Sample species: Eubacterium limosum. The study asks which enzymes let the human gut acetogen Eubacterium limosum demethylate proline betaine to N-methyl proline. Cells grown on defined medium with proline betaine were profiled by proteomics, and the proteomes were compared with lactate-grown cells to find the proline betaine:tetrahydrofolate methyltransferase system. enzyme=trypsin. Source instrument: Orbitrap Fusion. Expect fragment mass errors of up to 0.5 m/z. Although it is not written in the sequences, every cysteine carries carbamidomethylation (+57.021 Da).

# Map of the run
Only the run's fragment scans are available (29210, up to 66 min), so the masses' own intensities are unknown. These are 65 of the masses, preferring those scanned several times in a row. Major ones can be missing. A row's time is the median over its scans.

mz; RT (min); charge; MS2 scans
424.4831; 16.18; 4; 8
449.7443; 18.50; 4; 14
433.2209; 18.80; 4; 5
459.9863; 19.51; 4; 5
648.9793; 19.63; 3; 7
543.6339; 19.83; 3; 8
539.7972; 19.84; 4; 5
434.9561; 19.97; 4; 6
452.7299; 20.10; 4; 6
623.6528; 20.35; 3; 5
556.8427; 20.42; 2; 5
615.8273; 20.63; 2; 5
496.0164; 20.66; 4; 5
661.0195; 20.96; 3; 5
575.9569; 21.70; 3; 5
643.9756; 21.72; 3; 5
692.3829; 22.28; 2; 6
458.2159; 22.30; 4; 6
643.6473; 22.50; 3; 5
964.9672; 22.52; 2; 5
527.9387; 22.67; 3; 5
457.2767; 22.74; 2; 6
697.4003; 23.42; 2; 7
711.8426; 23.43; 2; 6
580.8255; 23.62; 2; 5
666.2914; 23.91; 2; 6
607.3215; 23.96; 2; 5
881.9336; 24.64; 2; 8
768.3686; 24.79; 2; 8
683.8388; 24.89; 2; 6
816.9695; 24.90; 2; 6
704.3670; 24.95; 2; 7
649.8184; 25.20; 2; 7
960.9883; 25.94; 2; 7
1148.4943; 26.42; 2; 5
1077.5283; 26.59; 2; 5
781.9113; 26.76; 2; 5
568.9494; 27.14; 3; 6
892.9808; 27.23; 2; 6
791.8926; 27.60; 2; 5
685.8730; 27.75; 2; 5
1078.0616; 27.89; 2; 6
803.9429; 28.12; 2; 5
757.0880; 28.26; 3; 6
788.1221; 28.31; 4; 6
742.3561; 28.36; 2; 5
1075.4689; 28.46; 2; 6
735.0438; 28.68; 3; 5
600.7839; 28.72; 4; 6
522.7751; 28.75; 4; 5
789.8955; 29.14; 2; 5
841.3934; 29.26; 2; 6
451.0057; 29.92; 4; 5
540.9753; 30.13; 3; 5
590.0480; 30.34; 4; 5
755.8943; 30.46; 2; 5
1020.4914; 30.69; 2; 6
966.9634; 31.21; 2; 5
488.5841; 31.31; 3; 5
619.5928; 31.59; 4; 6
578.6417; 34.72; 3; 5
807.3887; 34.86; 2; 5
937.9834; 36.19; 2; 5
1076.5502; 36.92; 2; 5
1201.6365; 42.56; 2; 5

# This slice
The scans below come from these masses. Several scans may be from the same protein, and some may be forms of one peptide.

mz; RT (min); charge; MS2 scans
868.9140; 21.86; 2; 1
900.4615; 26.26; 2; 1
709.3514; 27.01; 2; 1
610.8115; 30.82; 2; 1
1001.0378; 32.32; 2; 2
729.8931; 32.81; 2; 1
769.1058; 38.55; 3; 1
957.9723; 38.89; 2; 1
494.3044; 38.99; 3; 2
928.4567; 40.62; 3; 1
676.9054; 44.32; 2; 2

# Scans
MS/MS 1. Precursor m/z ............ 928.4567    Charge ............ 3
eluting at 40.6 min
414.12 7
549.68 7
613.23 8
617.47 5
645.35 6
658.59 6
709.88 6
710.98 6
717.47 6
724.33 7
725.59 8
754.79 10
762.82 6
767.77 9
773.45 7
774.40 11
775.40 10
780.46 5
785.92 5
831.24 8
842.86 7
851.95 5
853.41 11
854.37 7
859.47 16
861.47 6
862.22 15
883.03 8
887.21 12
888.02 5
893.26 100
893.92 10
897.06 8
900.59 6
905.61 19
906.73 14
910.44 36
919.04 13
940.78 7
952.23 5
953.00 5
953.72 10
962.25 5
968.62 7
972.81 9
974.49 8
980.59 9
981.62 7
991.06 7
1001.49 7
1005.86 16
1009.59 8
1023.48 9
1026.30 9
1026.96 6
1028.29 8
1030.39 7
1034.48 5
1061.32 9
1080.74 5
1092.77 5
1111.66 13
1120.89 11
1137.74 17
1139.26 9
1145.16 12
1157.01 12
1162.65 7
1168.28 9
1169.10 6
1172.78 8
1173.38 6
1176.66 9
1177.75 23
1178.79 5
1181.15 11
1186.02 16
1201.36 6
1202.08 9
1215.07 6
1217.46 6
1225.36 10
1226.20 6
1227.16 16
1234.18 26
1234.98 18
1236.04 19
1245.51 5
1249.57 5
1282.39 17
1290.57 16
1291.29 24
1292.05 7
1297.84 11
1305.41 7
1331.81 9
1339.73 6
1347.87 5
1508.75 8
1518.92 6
Matched peaks:
b6	645.35
b14++	709.88
y6	724.33
b15++	767.77
b7	774.40
y7	853.41
y7 M+1	854.37
b8	861.47
y16++	862.22
y17++	905.61
y8	910.44
y18++	962.25
b9	974.49
y19++	1005.86
y9	1023.48
y20-H2O++ or b10	1061.32
y10	1137.74
b22++	1177.75
y22++	1186.02
b23-H2O++	1225.36
b23++	1234.18
b24++	1290.57
b13	1331.81
Proposed sequence: SNIVCAESLSQAASDLNLGEYMLLGK
Conf.: 0.99
Protein: Ribonuclease 3 (rnc, A0AAC9QVT4)

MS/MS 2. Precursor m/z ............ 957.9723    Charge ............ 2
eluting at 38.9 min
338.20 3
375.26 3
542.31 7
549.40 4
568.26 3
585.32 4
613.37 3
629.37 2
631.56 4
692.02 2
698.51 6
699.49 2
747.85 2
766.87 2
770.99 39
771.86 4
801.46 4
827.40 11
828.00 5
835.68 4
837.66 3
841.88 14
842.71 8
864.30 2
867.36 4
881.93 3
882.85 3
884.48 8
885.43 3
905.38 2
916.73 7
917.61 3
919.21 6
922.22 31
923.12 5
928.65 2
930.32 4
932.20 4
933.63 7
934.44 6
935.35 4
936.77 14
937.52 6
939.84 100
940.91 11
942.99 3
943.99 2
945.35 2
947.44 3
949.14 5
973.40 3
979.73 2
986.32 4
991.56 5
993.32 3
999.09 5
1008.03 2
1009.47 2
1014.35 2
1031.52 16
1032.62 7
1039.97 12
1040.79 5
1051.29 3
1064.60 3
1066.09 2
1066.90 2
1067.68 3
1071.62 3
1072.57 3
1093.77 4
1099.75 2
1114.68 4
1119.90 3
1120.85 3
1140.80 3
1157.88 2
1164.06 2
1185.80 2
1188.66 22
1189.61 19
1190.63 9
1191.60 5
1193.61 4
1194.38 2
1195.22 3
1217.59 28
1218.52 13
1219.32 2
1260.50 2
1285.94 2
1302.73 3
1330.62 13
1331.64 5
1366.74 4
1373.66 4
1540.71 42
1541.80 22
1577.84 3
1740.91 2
Matched peaks:
y2	338.20
b3	375.26
y4	542.31
b5-NH3	568.26
b5	585.32
y5	613.37
b6	698.51
b6 M+1	699.49
y13++	770.99
y7	801.46
y14++	827.40
b7 or y15++	884.48
y9	1031.52
y9 M+1	1032.62
b9	1114.68
y10	1217.59
y10 M+1	1218.52
b11	1302.73
y11	1330.62
y11 M+1	1331.64
b12	1373.66
y13	1540.71
y13 M+1	1541.80
b14	1577.84
b15	1740.91
Proposed sequence: FNIPIIWDDSTAGFYR
Conf.: 0.99
Protein: Aminotransferase class III-fold pyridoxal phosphate-dependent enzyme (PTZ04_00915, A0ABT5UK11)

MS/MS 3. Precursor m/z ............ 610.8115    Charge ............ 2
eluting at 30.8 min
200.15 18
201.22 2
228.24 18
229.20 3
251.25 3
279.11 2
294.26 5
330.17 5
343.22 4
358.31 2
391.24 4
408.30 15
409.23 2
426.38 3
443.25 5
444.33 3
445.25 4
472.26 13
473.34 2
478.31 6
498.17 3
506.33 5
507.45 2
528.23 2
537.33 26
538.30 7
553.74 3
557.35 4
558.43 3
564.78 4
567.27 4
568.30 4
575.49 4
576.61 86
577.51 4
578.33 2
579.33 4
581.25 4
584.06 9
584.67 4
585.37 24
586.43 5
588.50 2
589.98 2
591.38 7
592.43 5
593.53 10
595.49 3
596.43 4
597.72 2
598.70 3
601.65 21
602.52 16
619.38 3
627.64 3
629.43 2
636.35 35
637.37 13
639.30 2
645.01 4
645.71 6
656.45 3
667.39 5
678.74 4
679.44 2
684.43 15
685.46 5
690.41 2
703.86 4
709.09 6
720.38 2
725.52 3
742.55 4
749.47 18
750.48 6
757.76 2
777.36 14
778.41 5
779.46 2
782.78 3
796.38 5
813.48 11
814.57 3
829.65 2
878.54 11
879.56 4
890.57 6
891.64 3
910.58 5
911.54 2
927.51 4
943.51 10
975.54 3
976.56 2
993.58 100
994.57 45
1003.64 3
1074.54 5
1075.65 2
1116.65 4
Matched peaks:
a2	200.15
b2	228.24
y2	294.26
b3	343.22
y3-NH3	391.24
y3	408.30
y3 M+1	409.23
b4	472.26
b4 M+1	473.34
y4	537.33
y4 M+1	538.30
b5-NH3	568.30
b5	585.37
b5 M+1	586.43
parent-H2O++	601.65
y5-NH3	619.38
y5	636.35
y5 M+1	637.37
b6-NH3	667.39
b6	684.43
b6 M+1	685.46
y6	749.47
y6 M+1	750.48
b7	813.48
b7 M+1	814.57
y7	878.54
y7 M+1	879.56
b8-NH3	910.58
b8-NH3 M+1	911.54
b8	927.51
y8-H2O	975.54
y8	993.58
y8 M+1	994.57
b9	1074.54
b9 M+1	1075.65
Proposed sequence: NIDEIVENFK
Conf.: 0.99
Protein: Aminotransferase class III-fold pyridoxal phosphate-dependent enzyme (PTZ04_00915, A0ABT5UK11)

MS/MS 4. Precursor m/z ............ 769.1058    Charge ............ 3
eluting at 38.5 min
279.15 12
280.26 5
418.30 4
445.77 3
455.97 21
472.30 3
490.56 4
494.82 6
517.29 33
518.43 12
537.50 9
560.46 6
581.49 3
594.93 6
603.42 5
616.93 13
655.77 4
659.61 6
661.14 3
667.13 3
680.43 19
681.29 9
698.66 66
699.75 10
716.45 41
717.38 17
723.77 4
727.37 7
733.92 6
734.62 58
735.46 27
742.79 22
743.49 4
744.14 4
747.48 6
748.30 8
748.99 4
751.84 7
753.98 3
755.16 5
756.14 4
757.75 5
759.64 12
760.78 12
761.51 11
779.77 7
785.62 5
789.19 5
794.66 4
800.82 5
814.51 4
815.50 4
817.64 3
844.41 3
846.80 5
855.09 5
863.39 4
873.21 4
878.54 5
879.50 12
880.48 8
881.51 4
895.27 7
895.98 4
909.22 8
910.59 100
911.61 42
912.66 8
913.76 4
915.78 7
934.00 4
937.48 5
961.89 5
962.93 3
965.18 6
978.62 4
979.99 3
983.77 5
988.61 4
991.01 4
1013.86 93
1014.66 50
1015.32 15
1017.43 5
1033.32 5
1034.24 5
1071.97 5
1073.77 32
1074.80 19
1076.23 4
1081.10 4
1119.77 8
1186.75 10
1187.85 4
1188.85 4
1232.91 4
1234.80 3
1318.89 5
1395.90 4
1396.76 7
Matched peaks:
b4	418.30
y8++	455.97
y4-H2O	472.30
b5	517.29
b5 M+1	518.43
y9++	537.50
b10++	560.46
y5	603.42
b11++	616.93
b12++	698.66
y6	716.45
y6 M+1	717.38
y8	910.59
y8 M+1	911.61
b17++	965.18
b9	988.61
y18++ or b18++	1015.32
y9	1073.77
y9 M+1	1074.80
b10	1119.77
y10	1186.75
y10 M+1	1187.85
b12	1395.90
Proposed sequence: KFAAVPQFVMIYPPLILTEK
Conf.: 0.99
Protein: Aminotransferase class III-fold pyridoxal phosphate-dependent enzyme (PTZ04_00915, A0ABT5UK11)

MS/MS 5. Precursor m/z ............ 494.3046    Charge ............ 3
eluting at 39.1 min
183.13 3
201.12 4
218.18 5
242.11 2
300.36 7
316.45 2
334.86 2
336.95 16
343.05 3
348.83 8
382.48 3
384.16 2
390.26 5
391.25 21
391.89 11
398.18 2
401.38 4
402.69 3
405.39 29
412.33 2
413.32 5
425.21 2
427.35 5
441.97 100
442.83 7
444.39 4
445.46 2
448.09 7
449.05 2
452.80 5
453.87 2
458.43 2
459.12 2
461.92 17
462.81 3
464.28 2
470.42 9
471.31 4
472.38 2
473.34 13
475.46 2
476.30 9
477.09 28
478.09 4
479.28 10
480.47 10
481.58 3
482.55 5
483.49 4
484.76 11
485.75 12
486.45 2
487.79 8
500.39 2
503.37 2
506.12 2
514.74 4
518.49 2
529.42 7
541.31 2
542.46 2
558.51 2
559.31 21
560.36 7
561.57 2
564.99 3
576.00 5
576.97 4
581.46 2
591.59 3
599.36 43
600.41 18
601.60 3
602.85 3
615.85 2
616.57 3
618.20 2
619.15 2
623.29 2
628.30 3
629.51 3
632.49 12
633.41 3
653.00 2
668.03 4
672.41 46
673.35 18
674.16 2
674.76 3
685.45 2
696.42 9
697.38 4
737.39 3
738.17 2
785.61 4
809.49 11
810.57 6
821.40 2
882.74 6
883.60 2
Matched peaks:
y2	218.18
y6++	336.95
b6++	348.83
b7++	405.39
y4-NH3	427.35
y8++	441.97
y4	444.39
b8++	461.92
b4	470.42
y5	559.31
y5 M+1	560.36
b5	599.36
b5 M+1	600.41
b11++	632.49
y6	672.41
y6 M+1	673.35
b6	696.42
b6 M+1	697.38
y7	785.61
b7	809.49
b7 M+1	810.57
Proposed sequence: KDLLEPILDLLAK
Conf.: 0.99
Protein: Aminotransferase class III-fold pyridoxal phosphate-dependent enzyme (PTZ04_00915, A0ABT5UK11)

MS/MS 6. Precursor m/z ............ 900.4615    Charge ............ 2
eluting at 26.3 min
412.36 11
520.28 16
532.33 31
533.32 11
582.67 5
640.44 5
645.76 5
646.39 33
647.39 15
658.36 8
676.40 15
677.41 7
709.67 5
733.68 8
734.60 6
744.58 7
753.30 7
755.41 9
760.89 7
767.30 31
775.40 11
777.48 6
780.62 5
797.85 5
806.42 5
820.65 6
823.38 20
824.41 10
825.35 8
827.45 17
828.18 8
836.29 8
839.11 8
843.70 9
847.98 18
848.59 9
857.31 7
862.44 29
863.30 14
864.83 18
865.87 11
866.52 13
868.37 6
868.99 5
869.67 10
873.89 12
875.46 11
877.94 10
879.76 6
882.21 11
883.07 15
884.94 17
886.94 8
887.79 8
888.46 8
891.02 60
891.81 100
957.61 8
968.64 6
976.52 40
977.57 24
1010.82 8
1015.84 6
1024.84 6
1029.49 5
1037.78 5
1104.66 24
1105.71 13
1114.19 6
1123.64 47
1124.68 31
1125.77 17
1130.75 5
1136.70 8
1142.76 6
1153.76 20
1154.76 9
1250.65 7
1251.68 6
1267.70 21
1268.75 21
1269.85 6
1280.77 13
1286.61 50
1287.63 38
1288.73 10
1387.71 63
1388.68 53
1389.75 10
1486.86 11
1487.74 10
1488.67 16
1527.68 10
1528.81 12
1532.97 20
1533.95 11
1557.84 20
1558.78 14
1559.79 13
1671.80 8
Matched peaks:
b4	412.36
y4	532.33
y4 M+1	533.32
y5	646.39
y5 M+1	647.39
b6-H2O	658.36
b6	676.40
b6 M+1	677.41
y6	775.40
b7-NH3	806.42
b7	823.38
b7 M+1	824.41
y7	862.44
y7 M+1	863.30
parent-H2O++	891.02
y8	976.52
y8 M+1	977.57
y9	1123.64
y9 M+1	1124.68
b10-NH3	1136.70
b10	1153.76
b10 M+1	1154.76
b11-NH3	1250.65
b11-NH3 M+1	1251.68
b11	1267.70
y10	1286.61
y10 M+1	1287.63
y11	1387.71
y11 M+1	1388.68
y12	1486.86
y12 M+1	1487.74
b13	1527.68
y13	1557.84
y13 M+1	1558.78
Proposed sequence: KLAVTYFNSENPYPR isolated at M+1
Conf.: 0.99
Protein: Aminotransferase class III-fold pyridoxal phosphate-dependent enzyme (PTZ04_00915, A0ABT5UK11)

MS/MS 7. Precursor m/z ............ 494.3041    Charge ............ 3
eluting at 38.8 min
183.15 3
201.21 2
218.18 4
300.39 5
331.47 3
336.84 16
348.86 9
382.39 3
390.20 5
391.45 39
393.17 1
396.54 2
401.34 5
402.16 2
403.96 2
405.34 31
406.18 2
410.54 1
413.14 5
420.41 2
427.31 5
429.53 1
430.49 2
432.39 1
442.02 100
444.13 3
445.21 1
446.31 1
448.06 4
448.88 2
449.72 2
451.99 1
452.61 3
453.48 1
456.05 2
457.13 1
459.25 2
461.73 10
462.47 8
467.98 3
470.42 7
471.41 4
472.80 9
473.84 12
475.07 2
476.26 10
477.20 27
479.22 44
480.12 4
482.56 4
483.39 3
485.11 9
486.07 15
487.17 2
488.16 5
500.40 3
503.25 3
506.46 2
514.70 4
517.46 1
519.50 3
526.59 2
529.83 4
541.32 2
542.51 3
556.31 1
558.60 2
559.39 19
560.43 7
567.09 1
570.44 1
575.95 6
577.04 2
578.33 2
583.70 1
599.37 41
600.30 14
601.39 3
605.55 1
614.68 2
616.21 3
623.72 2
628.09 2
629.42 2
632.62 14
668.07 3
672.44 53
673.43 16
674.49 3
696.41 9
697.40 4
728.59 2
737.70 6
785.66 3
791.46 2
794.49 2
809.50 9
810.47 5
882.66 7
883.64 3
The same precursor as scan 5 and at about the same time. Recurring here: that scan's b8++, b11++, y2, y5, y6, y6++, y7 and y8++.
Matched peaks:
y2	218.18
y6++	336.84
b6++	348.86
b7++	405.34
y4-NH3	427.31
y8++	442.02
b8++	461.73
b4	470.42
y9++	506.46
y5	559.39
y5 M+1	560.43
b10++	575.95
b5	599.37
b5 M+1	600.30
b11++	632.62
y6	672.44
y6 M+1	673.43
b6	696.41
b6 M+1	697.40
y7	785.66
b7	809.50
b7 M+1	810.47
y8	882.66
y8 M+1	883.64
Proposed sequence: KDLLEPILDLLAK
Conf.: 0.99
Protein: Aminotransferase class III-fold pyridoxal phosphate-dependent enzyme (PTZ04_00915, A0ABT5UK11)

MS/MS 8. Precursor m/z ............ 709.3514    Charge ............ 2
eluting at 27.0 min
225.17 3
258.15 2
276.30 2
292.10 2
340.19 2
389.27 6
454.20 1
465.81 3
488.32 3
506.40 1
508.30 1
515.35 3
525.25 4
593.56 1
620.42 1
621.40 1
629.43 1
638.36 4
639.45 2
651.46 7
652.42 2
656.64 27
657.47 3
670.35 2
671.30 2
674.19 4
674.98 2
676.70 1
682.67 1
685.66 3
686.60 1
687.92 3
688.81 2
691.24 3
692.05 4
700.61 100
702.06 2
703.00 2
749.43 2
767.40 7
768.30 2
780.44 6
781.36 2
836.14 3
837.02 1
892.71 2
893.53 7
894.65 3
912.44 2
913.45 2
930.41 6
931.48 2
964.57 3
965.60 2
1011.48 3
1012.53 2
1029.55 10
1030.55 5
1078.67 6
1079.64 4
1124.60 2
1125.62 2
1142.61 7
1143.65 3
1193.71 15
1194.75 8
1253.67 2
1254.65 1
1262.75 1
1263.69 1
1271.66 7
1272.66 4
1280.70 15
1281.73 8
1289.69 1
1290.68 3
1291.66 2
Matched peaks:
b2	225.17
y2-H2O	258.15
y2	276.30
b3	340.19
y3	389.27
y4	488.32
b5	525.25
b6	638.36
b6 M+1	639.45
y5	651.46
y5 M+1	652.42
parent-H2O++	700.61
b7	767.40
b7 M+1	768.30
y6	780.44
y6 M+1	781.36
y7	893.53
y7 M+1	894.65
b8	930.41
b8 M+1	931.48
y8	964.57
y8 M+1	965.60
b9-H2O	1011.48
b9	1029.55
b9 M+1	1030.55
y9	1078.67
y9 M+1	1079.64
b10-H2O	1124.60
b10	1142.61
b10 M+1	1143.65
y10	1193.71
y10 M+1	1194.75
b11	1271.66
b11 M+1	1272.66
y11	1280.70
y11 M+1	1281.73
Proposed sequence: HSDNAIEYVLEK
Conf.: 0.99
Protein: Ribonuclease 3 (rnc, A0AAC9QVT4)

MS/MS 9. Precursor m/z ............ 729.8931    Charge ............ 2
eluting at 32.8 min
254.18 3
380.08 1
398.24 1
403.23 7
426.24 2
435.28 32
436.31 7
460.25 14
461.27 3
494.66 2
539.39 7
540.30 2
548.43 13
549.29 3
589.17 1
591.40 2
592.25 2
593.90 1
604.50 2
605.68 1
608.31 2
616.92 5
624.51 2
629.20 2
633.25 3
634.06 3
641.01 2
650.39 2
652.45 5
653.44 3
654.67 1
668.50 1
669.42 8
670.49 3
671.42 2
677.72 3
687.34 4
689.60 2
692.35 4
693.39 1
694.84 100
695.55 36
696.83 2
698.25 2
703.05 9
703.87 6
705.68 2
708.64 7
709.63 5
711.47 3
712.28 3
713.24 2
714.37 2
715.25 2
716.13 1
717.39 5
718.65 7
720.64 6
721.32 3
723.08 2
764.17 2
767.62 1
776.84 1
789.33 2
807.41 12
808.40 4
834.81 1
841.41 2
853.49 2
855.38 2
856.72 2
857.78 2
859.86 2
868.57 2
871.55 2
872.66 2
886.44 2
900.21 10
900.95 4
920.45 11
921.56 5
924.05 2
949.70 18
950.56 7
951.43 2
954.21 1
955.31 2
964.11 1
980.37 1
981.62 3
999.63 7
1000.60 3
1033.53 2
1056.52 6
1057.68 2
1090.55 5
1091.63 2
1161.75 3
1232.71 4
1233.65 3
Matched peaks:
y3	403.23
b5	426.24
y4	460.25
y4 M+1	461.27
b6	539.39
b6 M+1	540.30
y5	591.40
y12++	616.92
b7	652.45
b7 M+1	653.44
y6	692.35
y6 M+1	693.39
y7	807.41
y7 M+1	808.40
y8	920.45
y8 M+1	921.56
b10-H2O	981.62
b10	999.63
b10 M+1	1000.60
b11	1056.52
b11 M+1	1057.68
y10	1090.55
y10 M+1	1091.63
y12	1232.71
y12 M+1	1233.65
Proposed sequence: IIAAGLIDTMGPMR
Conf.: 0.99
Protein: Trimethylamine methyltransferase family protein (PTZ04_12630, A0ABT5UQP6)

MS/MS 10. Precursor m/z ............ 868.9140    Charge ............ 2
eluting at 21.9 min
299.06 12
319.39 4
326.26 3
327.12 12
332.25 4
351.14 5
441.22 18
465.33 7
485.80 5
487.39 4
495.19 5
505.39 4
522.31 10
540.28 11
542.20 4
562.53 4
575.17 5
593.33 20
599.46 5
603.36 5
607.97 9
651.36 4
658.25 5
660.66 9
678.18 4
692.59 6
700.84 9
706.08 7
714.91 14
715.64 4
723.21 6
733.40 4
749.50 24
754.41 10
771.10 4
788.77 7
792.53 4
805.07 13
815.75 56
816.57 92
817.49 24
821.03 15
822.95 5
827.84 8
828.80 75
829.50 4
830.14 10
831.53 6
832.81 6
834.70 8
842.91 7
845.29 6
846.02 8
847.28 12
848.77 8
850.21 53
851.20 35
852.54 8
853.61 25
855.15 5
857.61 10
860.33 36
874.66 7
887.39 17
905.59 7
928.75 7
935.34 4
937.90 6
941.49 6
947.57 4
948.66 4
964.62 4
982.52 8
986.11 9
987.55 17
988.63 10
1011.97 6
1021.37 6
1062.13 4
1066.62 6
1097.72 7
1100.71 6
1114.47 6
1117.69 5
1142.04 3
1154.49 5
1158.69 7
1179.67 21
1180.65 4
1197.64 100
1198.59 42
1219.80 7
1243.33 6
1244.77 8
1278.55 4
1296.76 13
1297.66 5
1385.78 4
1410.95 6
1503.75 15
Matched peaks:
a2	299.06
b2	327.12
y3-NH3	332.25
b3	441.22
b4-H2O	522.31
b4	540.28
y6-H2O	603.36
b6-NH3	733.40
y8	749.50
y9	850.21
y9 M+1	851.20
parent-H2O++	860.33
b7	887.39
y10	987.55
y11	1100.71
y12-H2O	1179.67
y12	1197.64
y12 M+1	1198.59
y13	1296.76
y13 M+1	1297.66
b14	1503.75
Proposed sequence: YYNVPLHTGAGNTDSK
Conf.: 0.99
Protein: Trimethylamine methyltransferase family protein (PTZ04_12630, A0ABT5UQP6)

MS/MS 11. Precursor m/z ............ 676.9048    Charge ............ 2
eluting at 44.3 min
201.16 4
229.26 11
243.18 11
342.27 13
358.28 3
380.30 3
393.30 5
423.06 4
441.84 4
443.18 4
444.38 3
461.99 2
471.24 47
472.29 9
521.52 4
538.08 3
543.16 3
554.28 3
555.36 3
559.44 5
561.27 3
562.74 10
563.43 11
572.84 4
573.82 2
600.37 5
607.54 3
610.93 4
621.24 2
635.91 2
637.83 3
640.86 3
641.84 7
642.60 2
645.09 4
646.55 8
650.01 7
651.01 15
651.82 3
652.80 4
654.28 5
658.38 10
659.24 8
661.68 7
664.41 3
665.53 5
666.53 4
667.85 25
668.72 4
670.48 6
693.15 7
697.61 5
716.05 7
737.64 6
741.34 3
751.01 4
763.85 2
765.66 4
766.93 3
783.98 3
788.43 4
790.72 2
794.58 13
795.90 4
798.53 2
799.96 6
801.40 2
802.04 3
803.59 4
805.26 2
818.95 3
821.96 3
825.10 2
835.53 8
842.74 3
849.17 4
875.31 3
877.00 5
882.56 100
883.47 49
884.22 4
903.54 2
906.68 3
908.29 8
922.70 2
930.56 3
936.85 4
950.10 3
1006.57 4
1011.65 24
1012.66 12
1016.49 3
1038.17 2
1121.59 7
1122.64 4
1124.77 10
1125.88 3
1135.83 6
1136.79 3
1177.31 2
Relative to scan 7, the neutral mass is about 128.10 Da lighter. The peaks in common include that scan's y5 and y8. Moved by the same mass: scan 7's b4 to 342.27 (b3 here), b5 to 471.24 (b4 here).
Matched peaks:
b2	229.26
b3	342.27
b4	471.24
b4 M+1	472.29
y5	559.44
y10++	562.74
parent-H2O++	667.85
b7	794.58
y8	882.56
y8 M+1	883.47
y9	1011.65
y9 M+1	1012.66
y10	1124.77
y10 M+1	1125.88
b10	1135.83
b10 M+1	1136.79
Proposed sequence: DLLEPILDLLAK
Conf.: 0.99
Protein: Aminotransferase class III-fold pyridoxal phosphate-dependent enzyme (PTZ04_00915, A0ABT5UK11)

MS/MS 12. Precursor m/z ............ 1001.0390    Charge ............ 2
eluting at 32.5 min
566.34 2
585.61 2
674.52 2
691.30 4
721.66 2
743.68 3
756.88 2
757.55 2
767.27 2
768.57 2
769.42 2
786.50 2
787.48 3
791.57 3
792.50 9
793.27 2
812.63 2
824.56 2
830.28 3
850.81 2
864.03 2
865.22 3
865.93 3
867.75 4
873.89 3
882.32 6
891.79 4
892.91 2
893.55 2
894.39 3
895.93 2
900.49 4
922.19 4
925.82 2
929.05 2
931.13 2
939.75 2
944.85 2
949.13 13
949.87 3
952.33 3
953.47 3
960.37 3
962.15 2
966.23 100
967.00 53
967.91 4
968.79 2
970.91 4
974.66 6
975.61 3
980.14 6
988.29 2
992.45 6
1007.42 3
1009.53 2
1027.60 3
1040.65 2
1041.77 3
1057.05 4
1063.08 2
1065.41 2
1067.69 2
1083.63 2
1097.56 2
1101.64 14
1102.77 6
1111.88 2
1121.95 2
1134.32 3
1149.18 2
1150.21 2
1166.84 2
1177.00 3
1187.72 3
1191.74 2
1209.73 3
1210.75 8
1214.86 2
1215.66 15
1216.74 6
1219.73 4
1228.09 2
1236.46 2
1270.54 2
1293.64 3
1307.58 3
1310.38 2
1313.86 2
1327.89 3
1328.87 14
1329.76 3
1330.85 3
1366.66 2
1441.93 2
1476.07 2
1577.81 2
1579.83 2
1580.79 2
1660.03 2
Matched peaks:
y7	691.30
b8-H2O	768.57
y8	792.50
b9	900.49
y11-H2O	1083.63
y11	1101.64
y11 M+1	1102.77
b12-H2O	1191.74
b12	1209.73
y12	1215.66
y12 M+1	1216.74
b13-NH3	1293.64
y13	1328.87
y13 M+1	1329.76
y14	1441.93
Proposed sequence: SALAGCIINPIVTSDASIAK
Conf.: 0.99
Protein: Aminotransferase class III-fold pyridoxal phosphate-dependent enzyme (PTZ04_00915, A0ABT5UK11)

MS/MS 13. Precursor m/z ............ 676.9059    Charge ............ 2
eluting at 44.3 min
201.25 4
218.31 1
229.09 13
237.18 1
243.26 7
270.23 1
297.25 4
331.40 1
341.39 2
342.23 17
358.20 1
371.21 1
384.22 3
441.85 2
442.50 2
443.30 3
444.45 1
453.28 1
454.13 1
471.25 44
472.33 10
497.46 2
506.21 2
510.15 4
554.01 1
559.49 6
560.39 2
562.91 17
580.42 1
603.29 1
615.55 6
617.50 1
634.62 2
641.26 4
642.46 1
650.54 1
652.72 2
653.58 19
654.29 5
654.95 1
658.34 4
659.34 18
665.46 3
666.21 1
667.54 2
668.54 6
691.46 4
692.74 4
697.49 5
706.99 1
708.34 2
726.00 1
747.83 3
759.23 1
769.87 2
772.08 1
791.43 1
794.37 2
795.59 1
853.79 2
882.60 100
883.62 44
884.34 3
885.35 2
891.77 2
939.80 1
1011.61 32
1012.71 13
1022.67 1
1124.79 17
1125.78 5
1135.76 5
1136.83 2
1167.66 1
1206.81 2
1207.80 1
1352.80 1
The same precursor as scan 11 and at about the same time. Shared peaks include scan 11's b4, b7, b10, y5, y8, y9, y10 and y10++.
Matched peaks:
b2	229.09
b3	342.23
a4	443.30
b4	471.25
b4 M+1	472.33
y5	559.49
y5 M+1	560.39
y10++	562.91
b7	794.37
y8	882.60
y8 M+1	883.62
y9	1011.61
y9 M+1	1012.71
y10	1124.79
y10 M+1	1125.78
b10	1135.76
b10 M+1	1136.83
b11	1206.81
b11 M+1	1207.80
Proposed sequence: DLLEPILDLLAK
Conf.: 0.99
Protein: Aminotransferase class III-fold pyridoxal phosphate-dependent enzyme (PTZ04_00915, A0ABT5UK11)

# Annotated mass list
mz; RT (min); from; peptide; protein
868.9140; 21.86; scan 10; YYNVPLHTGAGNTDSK; Trimethylamine methyltransferase family protein (A0ABT5UQP6)
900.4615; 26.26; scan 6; KLAVTYFNSENPYPR isolated at M+1; Aminotransferase class III-fold pyridoxal phosphate-dependent enzyme (A0ABT5UK11)
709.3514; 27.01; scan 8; HSDNAIEYVLEK; rnc
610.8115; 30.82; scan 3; NIDEIVENFK; Aminotransferase class III-fold pyridoxal phosphate-dependent enzyme (A0ABT5UK11)
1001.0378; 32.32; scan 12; SALAGCIINPIVTSDASIAK; Aminotransferase class III-fold pyridoxal phosphate-dependent enzyme (A0ABT5UK11)
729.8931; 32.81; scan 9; IIAAGLIDTMGPMR; Trimethylamine methyltransferase family protein (A0ABT5UQP6)
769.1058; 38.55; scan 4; KFAAVPQFVMIYPPLILTEK; Aminotransferase class III-fold pyridoxal phosphate-dependent enzyme (A0ABT5UK11)
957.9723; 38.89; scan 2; FNIPIIWDDSTAGFYR; Aminotransferase class III-fold pyridoxal phosphate-dependent enzyme (A0ABT5UK11)
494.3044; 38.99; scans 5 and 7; KDLLEPILDLLAK; Aminotransferase class III-fold pyridoxal phosphate-dependent enzyme (A0ABT5UK11)
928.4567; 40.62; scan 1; SNIVCAESLSQAASDLNLGEYMLLGK; rnc
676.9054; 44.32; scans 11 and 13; DLLEPILDLLAK; Aminotransferase class III-fold pyridoxal phosphate-dependent enzyme (A0ABT5UK11)

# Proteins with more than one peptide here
- Scans 1 and 8: 2 peptides of Ribonuclease 3 (rnc, A0AAC9QVT4). These scans cover residues 69-94 and 163-174 of its 222 residues.
- Scans 2, 3, 4, 5, 6, 7, 11, 12 and 13: 7 peptides of Aminotransferase class III-fold pyridoxal phosphate-dependent enzyme (PTZ04_00915, A0ABT5UK11). These scans cover residues 97-111, 181-229 and 362-391 of its 398 residues.
- Scans 9 and 10: 2 peptides of Trimethylamine methyltransferase family protein (PTZ04_12630, A0ABT5UQP6). These scans cover residues 189-202 and 301-316 of its 468 residues.